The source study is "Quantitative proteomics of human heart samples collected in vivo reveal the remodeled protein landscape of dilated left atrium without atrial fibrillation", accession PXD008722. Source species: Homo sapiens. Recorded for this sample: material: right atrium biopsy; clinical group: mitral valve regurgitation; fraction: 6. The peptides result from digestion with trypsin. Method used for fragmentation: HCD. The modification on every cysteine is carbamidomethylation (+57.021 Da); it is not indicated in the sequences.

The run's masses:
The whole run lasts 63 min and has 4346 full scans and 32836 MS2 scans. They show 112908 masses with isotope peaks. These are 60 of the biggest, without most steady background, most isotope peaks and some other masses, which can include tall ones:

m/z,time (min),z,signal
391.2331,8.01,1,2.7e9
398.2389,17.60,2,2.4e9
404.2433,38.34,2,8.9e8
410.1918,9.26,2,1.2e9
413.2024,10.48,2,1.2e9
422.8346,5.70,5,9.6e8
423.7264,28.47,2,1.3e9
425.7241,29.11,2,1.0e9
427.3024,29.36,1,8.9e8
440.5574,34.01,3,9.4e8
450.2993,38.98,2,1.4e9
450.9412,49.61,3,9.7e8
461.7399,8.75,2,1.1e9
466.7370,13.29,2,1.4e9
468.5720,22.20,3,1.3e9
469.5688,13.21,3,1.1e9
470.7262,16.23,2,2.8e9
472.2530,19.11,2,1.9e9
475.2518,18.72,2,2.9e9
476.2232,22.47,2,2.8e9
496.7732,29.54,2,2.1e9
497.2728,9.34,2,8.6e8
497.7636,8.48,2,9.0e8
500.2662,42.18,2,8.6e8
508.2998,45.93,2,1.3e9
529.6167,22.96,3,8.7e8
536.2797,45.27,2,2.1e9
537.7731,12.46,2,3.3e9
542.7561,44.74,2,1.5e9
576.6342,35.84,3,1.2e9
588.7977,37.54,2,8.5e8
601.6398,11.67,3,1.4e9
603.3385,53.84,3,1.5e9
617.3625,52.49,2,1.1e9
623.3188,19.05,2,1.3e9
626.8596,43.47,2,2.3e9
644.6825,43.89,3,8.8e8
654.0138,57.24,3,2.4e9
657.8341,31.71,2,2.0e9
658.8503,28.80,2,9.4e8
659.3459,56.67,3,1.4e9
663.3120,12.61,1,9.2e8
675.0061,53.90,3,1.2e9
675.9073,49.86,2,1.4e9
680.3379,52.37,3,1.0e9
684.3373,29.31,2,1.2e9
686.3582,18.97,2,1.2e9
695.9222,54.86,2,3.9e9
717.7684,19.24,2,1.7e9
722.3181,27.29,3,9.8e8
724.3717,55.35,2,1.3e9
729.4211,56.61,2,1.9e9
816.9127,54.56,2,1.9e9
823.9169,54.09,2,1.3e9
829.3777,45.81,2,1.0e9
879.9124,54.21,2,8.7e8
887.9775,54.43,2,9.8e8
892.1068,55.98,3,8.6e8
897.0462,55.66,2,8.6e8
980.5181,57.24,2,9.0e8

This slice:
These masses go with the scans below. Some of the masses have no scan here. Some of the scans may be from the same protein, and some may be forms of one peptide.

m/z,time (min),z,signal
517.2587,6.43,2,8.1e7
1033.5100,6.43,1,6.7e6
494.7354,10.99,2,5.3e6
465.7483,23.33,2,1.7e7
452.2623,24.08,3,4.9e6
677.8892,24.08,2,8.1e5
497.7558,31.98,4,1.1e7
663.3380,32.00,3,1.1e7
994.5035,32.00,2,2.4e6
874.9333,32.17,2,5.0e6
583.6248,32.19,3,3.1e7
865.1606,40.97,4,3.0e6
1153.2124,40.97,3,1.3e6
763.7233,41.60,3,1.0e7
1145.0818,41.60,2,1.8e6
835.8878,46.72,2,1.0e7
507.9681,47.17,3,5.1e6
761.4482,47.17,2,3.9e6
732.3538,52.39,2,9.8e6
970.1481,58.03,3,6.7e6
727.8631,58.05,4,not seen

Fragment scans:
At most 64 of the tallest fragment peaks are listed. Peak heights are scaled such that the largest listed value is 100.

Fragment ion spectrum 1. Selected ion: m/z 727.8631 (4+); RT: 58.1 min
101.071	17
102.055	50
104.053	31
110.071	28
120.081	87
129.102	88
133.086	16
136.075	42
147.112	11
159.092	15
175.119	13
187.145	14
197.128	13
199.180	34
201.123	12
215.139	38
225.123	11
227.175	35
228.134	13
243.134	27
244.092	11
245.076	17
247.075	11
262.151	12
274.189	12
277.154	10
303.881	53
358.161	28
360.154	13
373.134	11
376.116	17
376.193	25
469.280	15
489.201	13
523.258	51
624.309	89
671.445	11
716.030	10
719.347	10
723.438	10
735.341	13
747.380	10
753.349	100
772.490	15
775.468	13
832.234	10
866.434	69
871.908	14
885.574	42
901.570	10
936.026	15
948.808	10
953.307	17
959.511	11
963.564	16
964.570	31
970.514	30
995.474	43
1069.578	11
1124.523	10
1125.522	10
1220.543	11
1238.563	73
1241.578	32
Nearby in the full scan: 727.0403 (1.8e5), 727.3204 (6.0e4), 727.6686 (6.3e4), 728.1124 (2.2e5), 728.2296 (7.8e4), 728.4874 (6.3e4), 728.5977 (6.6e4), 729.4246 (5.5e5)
Peak assignments:
y1: 175.119
y2: 262.151
y3: 376.193
y4: 523.258
y5: 624.309
y6: 753.349
y7: 866.434
y8: 995.474
y9: 1124.523
y10: 1238.563
b2: 227.175
b10: 970.514
b11: 1069.578
y6-H2O: 735.341
y10-H2O: 1220.543
b7-H2O: 723.438
a2: 199.180
int TL-CO: 187.145
int TL-H2O: 197.128
int TL: 215.139
int EL-H2O: 225.123
int IN: 228.134
int EL: 243.134
int NE: 244.092
int DE: 245.076
int MD: 247.075
int DEL: 358.161
int NEE: 373.134
int MDE: 376.116
int MDEL: 489.201
imm. Q: 101.071
imm. E: 102.055
imm. M: 104.053
imm. F: 120.081
y9+i: 1125.522
Peptide: ILAQTLTDGGVMDELINEELETFNSR
Chance of being right: 0.99
Runners-up: none in contention

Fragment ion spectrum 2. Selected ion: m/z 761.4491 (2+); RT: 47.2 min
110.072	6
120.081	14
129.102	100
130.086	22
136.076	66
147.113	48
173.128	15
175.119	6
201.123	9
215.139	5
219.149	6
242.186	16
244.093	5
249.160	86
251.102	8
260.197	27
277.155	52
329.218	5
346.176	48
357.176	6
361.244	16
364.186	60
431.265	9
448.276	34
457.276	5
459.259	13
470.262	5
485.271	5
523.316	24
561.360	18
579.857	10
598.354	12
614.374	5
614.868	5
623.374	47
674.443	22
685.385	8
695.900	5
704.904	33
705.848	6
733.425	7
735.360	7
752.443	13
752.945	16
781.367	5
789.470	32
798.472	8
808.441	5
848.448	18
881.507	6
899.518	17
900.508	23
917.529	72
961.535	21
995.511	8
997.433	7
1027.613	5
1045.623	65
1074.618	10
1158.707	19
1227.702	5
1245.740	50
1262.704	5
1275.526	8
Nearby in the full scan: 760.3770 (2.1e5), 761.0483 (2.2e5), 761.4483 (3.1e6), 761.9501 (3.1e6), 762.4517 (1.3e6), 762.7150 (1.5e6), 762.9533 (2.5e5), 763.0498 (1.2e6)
Peak assignments:
y1: 147.113
y2: 260.197
y3: 361.244
y4: 448.276
y5: 561.360
y6: 674.443
y7: 789.470
y8: 917.529
y9: 1045.623
y9²⁺: 523.316
y10: 1158.707
y10²⁺: 579.857
y11: 1245.740
y11²⁺: 623.374
y12²⁺: 704.904
b2: 277.155
b3: 364.186
b6: 733.425
b7: 848.448
b8: 961.535
b9: 1074.618
b11: 1262.704
y1-H2O: 129.102
y1-NH3: 130.086
y2-H2O: 242.186
y8-H2O: 899.518
y8-NH3: 900.508
y9-H2O: 1027.613
y11-H2O²⁺: 614.374
y12-H2O²⁺: 695.900
b3-H2O: 346.176
b4-H2O: 459.259
a2: 249.160
p-H2O²⁺: 752.443
int SL-CO: 173.128
int SL: 201.123
int TL: 215.139
int QD: 244.093
int YS: 251.102
int SLK: 329.218
int QDL: 357.176
int SLKQ: 457.276
int QDLL: 470.262
int LKQD: 485.271
imm. Y: 136.076
p-H2O²⁺+i: 752.945
Peptide: LYSLKQDLLSTLK
Chance of being right: 0.99
Runners-up: none in contention

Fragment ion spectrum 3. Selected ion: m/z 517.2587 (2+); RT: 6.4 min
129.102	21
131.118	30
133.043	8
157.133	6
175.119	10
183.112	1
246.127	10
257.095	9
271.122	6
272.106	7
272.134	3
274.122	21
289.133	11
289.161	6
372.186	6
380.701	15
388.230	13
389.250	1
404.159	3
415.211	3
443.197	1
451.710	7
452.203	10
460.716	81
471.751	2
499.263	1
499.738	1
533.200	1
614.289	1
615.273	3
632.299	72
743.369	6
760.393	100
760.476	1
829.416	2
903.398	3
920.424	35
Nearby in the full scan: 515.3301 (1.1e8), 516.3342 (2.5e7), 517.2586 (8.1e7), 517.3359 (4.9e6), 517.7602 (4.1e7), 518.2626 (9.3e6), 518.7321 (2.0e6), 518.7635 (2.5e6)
Peak assignments:
y1: 175.119
y2: 289.161
y3: 388.230
y5: 632.299
y6: 760.393
y6²⁺: 380.701
y7: 920.424
y7²⁺: 460.716
b2: 274.122
y2-NH3: 272.134
y4-H2O: 499.263
y5-H2O: 614.289
y5-NH3: 615.273
y6-NH3: 743.369
y6-NH3²⁺: 372.186
y7-NH3: 903.398
y7-H2O²⁺: 451.710
y7-NH3²⁺: 452.203
a2: 246.127
int CK: 289.133
int CKD: 404.159
int CKDE: 533.200
imm. C(cam): 133.043
Peptide: ICKDEVNR
Chance of being right: 0.99
Runners-up: none in contention

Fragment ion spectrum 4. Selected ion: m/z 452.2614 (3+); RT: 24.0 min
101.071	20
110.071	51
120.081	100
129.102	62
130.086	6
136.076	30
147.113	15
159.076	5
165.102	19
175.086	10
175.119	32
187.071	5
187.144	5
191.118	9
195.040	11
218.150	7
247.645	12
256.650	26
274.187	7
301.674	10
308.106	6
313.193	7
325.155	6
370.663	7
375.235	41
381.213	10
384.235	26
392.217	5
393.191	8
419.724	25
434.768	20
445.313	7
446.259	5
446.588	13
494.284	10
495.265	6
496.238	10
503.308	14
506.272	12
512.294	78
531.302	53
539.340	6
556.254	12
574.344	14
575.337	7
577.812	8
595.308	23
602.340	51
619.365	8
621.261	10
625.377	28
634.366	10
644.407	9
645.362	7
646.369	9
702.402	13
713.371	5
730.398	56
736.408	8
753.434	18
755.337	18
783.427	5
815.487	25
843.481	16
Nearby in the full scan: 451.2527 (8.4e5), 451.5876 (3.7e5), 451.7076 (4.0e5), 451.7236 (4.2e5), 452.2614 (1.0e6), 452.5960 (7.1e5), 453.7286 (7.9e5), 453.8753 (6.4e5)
Peak assignments:
y1: 175.119
y2: 274.187
y3: 375.235
y4: 512.294
y4²⁺: 256.650
y5: 625.377
y5²⁺: 313.193
y6: 753.434
b3: 384.235
b4: 531.302
b5: 602.340
b5²⁺: 301.674
b6: 730.398
b7: 843.481
y4-H2O: 494.284
y4-NH3: 495.265
y4-H2O²⁺: 247.645
y6-NH3: 736.408
b6-NH3: 713.371
a4: 503.308
a5: 574.344
a6: 702.402
a7: 815.487
p-H2O³⁺: 446.259
p-NH3³⁺: 446.588
imm. Q: 101.071
imm. H: 110.071
imm. F: 120.081
Peptide: RLNFAQIHTVR
Chance of being right: 0.99
Runners-up: none in contention

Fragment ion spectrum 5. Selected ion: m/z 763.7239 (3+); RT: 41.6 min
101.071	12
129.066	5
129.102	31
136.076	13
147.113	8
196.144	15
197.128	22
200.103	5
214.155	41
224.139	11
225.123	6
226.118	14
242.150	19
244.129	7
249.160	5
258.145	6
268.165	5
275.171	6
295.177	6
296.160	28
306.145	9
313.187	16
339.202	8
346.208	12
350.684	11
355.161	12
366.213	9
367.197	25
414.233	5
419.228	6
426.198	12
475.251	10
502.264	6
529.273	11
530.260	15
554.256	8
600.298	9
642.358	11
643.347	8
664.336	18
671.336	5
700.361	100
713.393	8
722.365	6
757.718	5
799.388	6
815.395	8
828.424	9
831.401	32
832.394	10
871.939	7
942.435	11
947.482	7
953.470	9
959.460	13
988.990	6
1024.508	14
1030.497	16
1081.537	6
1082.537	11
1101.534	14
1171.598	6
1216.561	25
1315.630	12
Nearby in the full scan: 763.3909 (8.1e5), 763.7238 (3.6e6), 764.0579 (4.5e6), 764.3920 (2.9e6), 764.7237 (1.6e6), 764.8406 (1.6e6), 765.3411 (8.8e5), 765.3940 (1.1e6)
Peak assignments:
y1: 147.113
y2: 275.171
y3: 346.208
y4: 475.251
y6: 700.361
y6²⁺: 350.684
y7: 831.401
y8: 959.460
y9: 1030.497
y10: 1101.534
y11: 1216.561
y12: 1315.630
y13²⁺: 722.365
y15²⁺: 815.395
y16²⁺: 871.939
y17²⁺: 953.470
y18²⁺: 988.990
y19²⁺: 1024.508
b2: 242.150
b3: 313.187
y1-H2O: 129.102
y2-NH3: 258.145
y8-NH3: 942.435
b2-H2O: 224.139
b2-NH3: 225.123
b3-H2O: 295.177
b3-NH3: 296.160
b4-H2O: 366.213
b4-NH3: 367.197
b5-H2O: 529.273
b5-NH3: 530.260
b6-H2O: 642.358
b6-NH3: 643.347
b7-H2O: 713.393
b8-H2O: 828.424
b11-NH3: 1171.598
a1: 101.071
a2: 214.155
p-H2O³⁺: 757.718
int AQ: 200.103
int PQ: 226.118
int DK: 244.129
int AAY: 306.145
int PQE: 355.161
int ADKV: 414.233
int LAAY: 419.228
int PQEA: 426.198
int PQEAQ: 554.256
imm. Y: 136.076
Peptide: QLAAYIADKVDAAQMPQEAQK
Chance of being right: 0.99
Runners-up: none in contention

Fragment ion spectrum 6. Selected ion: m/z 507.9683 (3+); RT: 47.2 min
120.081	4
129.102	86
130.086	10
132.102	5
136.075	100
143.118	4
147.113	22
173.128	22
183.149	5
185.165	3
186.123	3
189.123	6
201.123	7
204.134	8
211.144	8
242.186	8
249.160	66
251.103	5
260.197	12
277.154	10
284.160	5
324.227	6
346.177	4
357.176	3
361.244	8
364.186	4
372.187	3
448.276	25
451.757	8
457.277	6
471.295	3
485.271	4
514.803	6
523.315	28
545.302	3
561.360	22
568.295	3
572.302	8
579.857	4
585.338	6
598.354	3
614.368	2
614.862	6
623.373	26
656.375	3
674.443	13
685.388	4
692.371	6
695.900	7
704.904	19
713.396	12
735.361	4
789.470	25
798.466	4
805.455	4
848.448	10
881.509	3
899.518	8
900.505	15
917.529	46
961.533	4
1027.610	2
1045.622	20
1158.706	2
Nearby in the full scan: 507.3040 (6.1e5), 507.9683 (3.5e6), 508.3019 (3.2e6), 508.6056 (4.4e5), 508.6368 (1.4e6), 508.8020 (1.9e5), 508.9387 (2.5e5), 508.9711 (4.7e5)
The same neutral mass as scan 2, in a different charge state and at about the same time. Recurring here: that scan's y7, y8, y9, y9²⁺, y10, y10²⁺, y11²⁺ and y12²⁺.
Peak assignments:
y1: 147.113
y2: 260.197
y3: 361.244
y4: 448.276
y5: 561.360
y6: 674.443
y7: 789.470
y8: 917.529
y9: 1045.622
y9²⁺: 523.315
y10: 1158.706
y10²⁺: 579.857
y11²⁺: 623.373
y12²⁺: 704.904
b2: 277.154
b3: 364.186
b7: 848.448
b8: 961.533
y1-H2O: 129.102
y1-NH3: 130.086
y2-H2O: 242.186
y8-H2O: 899.518
y8-NH3: 900.505
y9-H2O: 1027.610
y9-NH3²⁺: 514.803
y11-H2O²⁺: 614.368
y11-NH3²⁺: 614.862
y12-H2O²⁺: 695.900
b3-H2O: 346.177
a2: 249.160
int SL-CO: 173.128
int SL: 201.123
int YS: 251.103
int QDL: 357.176
int KQD: 372.187
int SLKQ: 457.277
int LKQD: 485.271
imm. Y: 136.075
Peptide: LYSLKQDLLSTLK
Chance of being right: 0.99
Runners-up: none in contention

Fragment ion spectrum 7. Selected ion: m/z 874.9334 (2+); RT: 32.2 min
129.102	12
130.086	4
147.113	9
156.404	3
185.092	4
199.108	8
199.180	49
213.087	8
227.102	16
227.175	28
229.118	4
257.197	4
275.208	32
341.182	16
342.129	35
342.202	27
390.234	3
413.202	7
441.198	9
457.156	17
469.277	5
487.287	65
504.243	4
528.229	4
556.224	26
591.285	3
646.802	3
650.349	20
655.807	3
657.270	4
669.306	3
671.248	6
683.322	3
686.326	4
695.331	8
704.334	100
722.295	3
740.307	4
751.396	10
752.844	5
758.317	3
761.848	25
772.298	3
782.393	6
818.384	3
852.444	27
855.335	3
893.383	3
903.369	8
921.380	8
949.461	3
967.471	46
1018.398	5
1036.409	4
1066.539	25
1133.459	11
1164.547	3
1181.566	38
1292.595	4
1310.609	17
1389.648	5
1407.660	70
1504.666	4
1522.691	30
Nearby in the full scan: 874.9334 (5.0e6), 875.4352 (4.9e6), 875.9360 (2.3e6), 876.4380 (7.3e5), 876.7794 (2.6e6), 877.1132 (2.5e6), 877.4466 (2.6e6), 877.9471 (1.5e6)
Peak assignments:
y1: 147.113
y2: 275.208
y3: 390.234
y4: 487.287
y5: 650.349
y6: 751.396
y7: 852.444
y8: 967.471
y9: 1066.539
y10: 1181.566
y10²⁺: 591.285
y11: 1310.609
y11²⁺: 655.807
y12: 1407.660
y12²⁺: 704.334
y13: 1522.691
y13²⁺: 761.848
y14²⁺: 818.384
b2: 227.175
b3: 342.202
b6: 683.322
b7: 782.393
y1-H2O: 129.102
y1-NH3: 130.086
y2-H2O: 257.197
y4-H2O: 469.277
y8-H2O: 949.461
y10-NH3: 1164.547
y11-H2O: 1292.595
y11-H2O²⁺: 646.802
y12-H2O: 1389.648
y12-H2O²⁺: 695.331
y13-H2O: 1504.666
y13-H2O²⁺: 752.844
a2: 199.180
int DP-CO: 185.092
int PE-CO: 199.108
int DP: 213.087
int PE: 227.102
int LD: 229.118
int PDK: 341.182
int DPE: 342.129
int PEDV: 441.198
int DPED: 457.156
int YPDK: 504.243
int PEDVD: 556.224
int PEDVDT: 657.270
Peptide: LLDPEDVDTTYPDKK
Chance of being right: 0.99
Runners-up: none in contention

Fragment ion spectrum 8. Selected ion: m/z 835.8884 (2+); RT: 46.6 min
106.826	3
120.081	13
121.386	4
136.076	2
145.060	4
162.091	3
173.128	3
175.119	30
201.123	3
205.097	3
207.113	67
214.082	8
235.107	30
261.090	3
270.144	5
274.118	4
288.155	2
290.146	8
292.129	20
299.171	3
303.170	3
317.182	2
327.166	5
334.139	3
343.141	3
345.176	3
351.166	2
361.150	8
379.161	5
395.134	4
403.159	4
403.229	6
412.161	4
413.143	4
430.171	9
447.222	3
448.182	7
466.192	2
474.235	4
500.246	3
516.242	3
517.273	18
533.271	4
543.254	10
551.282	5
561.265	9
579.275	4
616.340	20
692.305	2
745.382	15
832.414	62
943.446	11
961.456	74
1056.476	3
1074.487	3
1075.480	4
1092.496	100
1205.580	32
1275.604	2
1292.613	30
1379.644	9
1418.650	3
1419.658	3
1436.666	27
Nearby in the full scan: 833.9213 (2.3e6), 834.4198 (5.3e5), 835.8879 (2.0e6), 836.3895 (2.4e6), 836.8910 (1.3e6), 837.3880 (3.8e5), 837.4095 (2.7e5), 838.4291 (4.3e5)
Peak assignments:
y1: 175.119
y2: 290.146
y3: 403.229
y4: 517.273
y5: 616.340
y6: 745.382
y7: 832.414
y8: 961.456
y9: 1092.496
y10: 1205.580
y11: 1292.613
y12: 1379.644
y13: 1436.666
b2: 235.107
b3: 292.129
b4: 379.161
b5: 466.192
b6: 579.275
y4-NH3: 500.246
y8-H2O: 943.446
y9-H2O: 1074.487
y9-NH3: 1075.480
y13-H2O: 1418.650
b3-H2O: 274.118
b4-H2O: 361.150
b5-H2O: 448.182
b6-H2O: 561.265
b7-H2O: 692.305
a2: 207.113
a4: 351.166
a6: 551.282
int GS: 145.060
int SL-CO: 173.128
int SL: 201.123
int FG: 205.097
int ME: 261.090
int SSL-H2O: 270.144
int SSL: 288.155
int GSSL: 345.176
imm. F: 120.081
y13-H2O+i: 1419.658
Peptide: SFGSSLMESEVNLDR
Chance of being right: 0.99
Runners-up: none in contention

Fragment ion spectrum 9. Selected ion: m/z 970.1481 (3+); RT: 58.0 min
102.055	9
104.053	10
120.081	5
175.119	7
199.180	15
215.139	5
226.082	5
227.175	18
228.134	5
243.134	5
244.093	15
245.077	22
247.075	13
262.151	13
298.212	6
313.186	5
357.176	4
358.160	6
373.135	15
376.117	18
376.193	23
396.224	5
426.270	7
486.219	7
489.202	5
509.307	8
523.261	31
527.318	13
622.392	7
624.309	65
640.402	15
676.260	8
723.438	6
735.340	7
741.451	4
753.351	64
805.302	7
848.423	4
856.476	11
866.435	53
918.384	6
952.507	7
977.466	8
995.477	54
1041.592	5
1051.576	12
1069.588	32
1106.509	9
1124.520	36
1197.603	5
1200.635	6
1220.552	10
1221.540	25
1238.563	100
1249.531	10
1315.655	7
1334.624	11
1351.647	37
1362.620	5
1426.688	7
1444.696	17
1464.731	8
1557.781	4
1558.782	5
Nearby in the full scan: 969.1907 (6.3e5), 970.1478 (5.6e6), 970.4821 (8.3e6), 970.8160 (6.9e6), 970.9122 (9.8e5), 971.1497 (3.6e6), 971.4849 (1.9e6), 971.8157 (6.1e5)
The same neutral mass as scan 1, in a different charge state and at about the same time. Recurring here: scan 1's y3, y4, y5, y6, y7, y8, y9 and y10.
Peak assignments:
y1: 175.119
y2: 262.151
y3: 376.193
y4: 523.261
y5: 624.309
y6: 753.351
y7: 866.435
y8: 995.477
y9: 1124.520
y10: 1238.563
y11: 1351.647
y12: 1464.731
b2: 227.175
b3: 298.212
b4: 426.270
b5: 527.318
b6: 640.402
b7: 741.451
b8: 856.476
b11: 1069.588
b12: 1200.635
b13: 1315.655
b14: 1444.696
b15: 1557.781
y6-H2O: 735.340
y7-H2O: 848.423
y8-H2O: 977.466
y9-H2O: 1106.509
y10-H2O: 1220.552
y10-NH3: 1221.540
y11-NH3: 1334.624
b5-H2O: 509.307
b6-H2O: 622.392
b7-H2O: 723.438
b10-H2O: 952.507
b11-H2O: 1051.576
b14-H2O: 1426.688
a2: 199.180
a11: 1041.592
int TL: 215.139
int NE-H2O: 226.082
int IN: 228.134
int EL: 243.134
int NE: 244.093
int DE: 245.077
int MD: 247.075
int LAQ: 313.186
int INE: 357.176
int DEL: 358.160
int NEE: 373.135
int MDE: 376.117
int INEE: 486.219
int MDEL: 489.202
imm. E: 102.055
imm. M: 104.053
imm. F: 120.081
b15+i: 1558.782
Peptide: ILAQTLTDGGVMDELINEELETFNSR
Chance of being right: 0.99
Runners-up: none in contention

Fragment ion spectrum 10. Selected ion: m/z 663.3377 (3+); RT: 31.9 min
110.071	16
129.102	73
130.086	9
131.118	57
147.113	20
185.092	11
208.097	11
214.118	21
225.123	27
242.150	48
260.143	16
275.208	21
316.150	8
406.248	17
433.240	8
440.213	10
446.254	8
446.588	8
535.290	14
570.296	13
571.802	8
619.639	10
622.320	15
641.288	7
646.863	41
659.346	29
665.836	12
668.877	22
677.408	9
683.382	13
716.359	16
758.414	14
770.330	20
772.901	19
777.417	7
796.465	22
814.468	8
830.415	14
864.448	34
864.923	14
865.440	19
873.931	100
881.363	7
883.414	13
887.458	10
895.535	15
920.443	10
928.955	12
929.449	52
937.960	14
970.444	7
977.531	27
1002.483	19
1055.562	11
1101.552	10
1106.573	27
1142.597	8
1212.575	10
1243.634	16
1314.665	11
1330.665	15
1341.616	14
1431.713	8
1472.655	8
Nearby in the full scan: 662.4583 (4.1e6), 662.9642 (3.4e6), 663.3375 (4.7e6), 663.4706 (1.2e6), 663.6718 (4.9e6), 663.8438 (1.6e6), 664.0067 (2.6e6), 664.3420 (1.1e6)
Peak assignments:
y1: 147.113
y2: 275.208
y3: 406.248
y4: 535.290
y6: 777.417
y7: 864.448
y8: 977.531
y9: 1106.573
y10: 1243.634
y10²⁺: 622.320
y11: 1330.665
y11²⁺: 665.836
y12: 1431.713
y12²⁺: 716.359
y13²⁺: 772.901
y14²⁺: 830.415
y15²⁺: 873.931
y16²⁺: 937.960
b2: 242.150
y1-H2O: 129.102
y1-NH3: 130.086
y15-H2O²⁺: 864.923
y16-H2O²⁺: 928.955
y16-NH3²⁺: 929.449
b2-NH3: 225.123
int MK: 260.143
int SDL: 316.150
imm. H: 110.071
Peptide: IQSDLTSHEISLEEMKK
Chance of being right: 0.99
Runners-up: none in contention

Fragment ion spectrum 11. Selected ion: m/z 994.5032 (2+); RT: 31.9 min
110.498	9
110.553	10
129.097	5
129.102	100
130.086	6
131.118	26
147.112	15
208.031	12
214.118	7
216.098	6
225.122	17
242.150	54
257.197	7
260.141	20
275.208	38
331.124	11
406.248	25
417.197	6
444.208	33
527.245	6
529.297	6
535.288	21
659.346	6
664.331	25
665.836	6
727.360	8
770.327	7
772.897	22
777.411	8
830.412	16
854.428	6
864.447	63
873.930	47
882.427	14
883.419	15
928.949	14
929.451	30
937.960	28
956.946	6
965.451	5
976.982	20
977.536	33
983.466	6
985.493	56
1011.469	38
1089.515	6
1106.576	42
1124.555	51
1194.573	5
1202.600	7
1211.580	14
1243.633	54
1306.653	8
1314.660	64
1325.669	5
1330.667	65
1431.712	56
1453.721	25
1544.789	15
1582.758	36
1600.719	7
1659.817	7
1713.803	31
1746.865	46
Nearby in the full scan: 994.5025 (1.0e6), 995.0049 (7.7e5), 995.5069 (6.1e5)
The same neutral mass as scan 10, at another charge and at about the same time. The peaks in common include that scan's y10, y11, y11²⁺, y12, y13²⁺, y14²⁺, y15²⁺ and y16²⁺.
Peak assignments:
y1: 147.112
y2: 275.208
y3: 406.248
y4: 535.288
y5: 664.331
y6: 777.411
y7: 864.447
y8: 977.536
y9: 1106.576
y10: 1243.633
y11: 1330.667
y11²⁺: 665.836
y12: 1431.712
y13: 1544.789
y13²⁺: 772.897
y14: 1659.817
y14²⁺: 830.412
y15: 1746.865
y15²⁺: 873.930
y16²⁺: 937.960
b2: 242.150
b4: 444.208
b8: 882.427
b9: 1011.469
b10: 1124.555
b11: 1211.580
b13: 1453.721
b13²⁺: 727.360
b14: 1582.758
b15: 1713.803
y1-H2O: 129.102
y1-NH3: 130.086
y2-H2O: 257.197
y16-H2O²⁺: 928.949
y16-NH3²⁺: 929.451
b2-NH3: 225.122
b11-NH3: 1194.573
b12-H2O: 1306.653
p-H2O²⁺: 985.493
int QS: 216.098
int MK: 260.141
int QSD: 331.124
int SDLT: 417.197
Peptide: IQSDLTSHEISLEEMKK
Chance of being right: 0.99
Runners-up: none in contention

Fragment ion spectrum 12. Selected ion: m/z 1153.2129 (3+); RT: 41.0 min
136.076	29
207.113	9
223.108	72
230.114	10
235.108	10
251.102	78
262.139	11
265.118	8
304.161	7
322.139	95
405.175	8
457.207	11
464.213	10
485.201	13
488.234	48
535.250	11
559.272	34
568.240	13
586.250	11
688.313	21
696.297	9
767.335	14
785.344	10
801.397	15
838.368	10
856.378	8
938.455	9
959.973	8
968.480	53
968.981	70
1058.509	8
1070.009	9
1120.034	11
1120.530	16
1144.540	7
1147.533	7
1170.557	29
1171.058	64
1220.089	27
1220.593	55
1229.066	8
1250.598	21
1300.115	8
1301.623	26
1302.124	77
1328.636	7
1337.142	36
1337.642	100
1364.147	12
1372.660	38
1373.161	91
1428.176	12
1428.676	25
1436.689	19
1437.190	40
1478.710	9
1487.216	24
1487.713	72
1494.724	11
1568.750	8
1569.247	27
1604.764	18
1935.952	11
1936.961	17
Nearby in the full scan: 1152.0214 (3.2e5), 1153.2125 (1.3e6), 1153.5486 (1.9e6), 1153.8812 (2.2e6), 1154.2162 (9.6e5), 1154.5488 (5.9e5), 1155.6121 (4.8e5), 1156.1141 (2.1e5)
Peak assignments:
y2: 262.139
y4: 488.234
y5: 559.272
y6: 688.313
y7: 801.397
y8: 938.455
y11: 1250.598
y13: 1494.724
y17: 1935.952
y17²⁺: 968.480
y20²⁺: 1120.034
y21²⁺: 1170.557
y22²⁺: 1220.089
y23²⁺: 1301.623
y24²⁺: 1337.142
y25²⁺: 1372.660
y26²⁺: 1436.689
y27²⁺: 1487.216
y28²⁺: 1568.750
b2: 251.102
b3: 322.139
b4: 485.201
b5: 586.250
b7: 785.344
b8: 856.378
y17-NH3²⁺: 959.973
y24-NH3²⁺: 1328.636
y25-NH3²⁺: 1364.147
y26-NH3²⁺: 1428.176
y27-NH3²⁺: 1478.710
b5-H2O: 568.240
b6-H2O: 696.297
b7-H2O: 767.335
b8-H2O: 838.368
a2: 223.108
a4: 457.207
p-NH3³⁺: 1147.533
int YA-CO: 207.113
int TQ: 230.114
int YA: 235.108
int YT: 265.118
int AYTQ: 464.213
imm. Y: 136.076
y17²⁺+i: 968.981
y20²⁺+i: 1120.530
y21²⁺+i: 1171.058
y22²⁺+i: 1220.593
y23²⁺+i: 1302.124
y24²⁺+i: 1337.642
y25²⁺+i: 1373.161
y26-NH3²⁺+i: 1428.676
y26²⁺+i: 1437.190
y27²⁺+i: 1487.713
y28²⁺+i: 1569.247
y17+i: 1936.961
Peptide: SYAYTQAAYVTTSDPTRSPFPSQHLEAPEDK
Chance of being right: 0.99
Runners-up: none in contention

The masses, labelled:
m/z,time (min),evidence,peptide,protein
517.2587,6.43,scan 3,ICKDEVNR,DMD
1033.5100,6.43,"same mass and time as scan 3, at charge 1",ICKDEVNR,DMD
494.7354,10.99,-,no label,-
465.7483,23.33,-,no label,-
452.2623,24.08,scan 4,RLNFAQIHTVR,DMD
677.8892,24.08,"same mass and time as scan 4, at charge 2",RLNFAQIHTVR,DMD
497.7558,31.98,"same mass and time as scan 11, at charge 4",IQSDLTSHEISLEEMKK,DMD
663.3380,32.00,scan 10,IQSDLTSHEISLEEMKK,DMD
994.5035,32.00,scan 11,IQSDLTSHEISLEEMKK,DMD
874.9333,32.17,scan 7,LLDPEDVDTTYPDKK,DMD
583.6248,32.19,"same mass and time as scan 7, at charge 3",LLDPEDVDTTYPDKK,DMD
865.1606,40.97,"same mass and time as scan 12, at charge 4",SYAYTQAAYVTTSDPTRSPFPSQHLEAPEDK,DMD
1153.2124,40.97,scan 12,SYAYTQAAYVTTSDPTRSPFPSQHLEAPEDK,DMD
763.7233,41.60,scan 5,QLAAYIADKVDAAQMPQEAQK,DMD
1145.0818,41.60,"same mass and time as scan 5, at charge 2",QLAAYIADKVDAAQMPQEAQK,DMD
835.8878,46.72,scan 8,SFGSSLMESEVNLDR,DMD
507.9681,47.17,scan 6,LYSLKQDLLSTLK,DMD
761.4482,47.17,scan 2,LYSLKQDLLSTLK,DMD
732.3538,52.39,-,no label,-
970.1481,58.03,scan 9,ILAQTLTDGGVMDELINEELETFNSR,DMD
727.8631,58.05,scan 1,ILAQTLTDGGVMDELINEELETFNSR,DMD

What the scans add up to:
- Scans 1, 2, 3, 4, 5, 6, 7, 8, 9, 10, 11 and 12: 9 peptides of Dystrophin (DMD, P11532). These scans cover residues 212-226, 298-343, 620-632, 872-879, 1325-1350, 1392-1429 and 1968-1978 of its 3685 residues.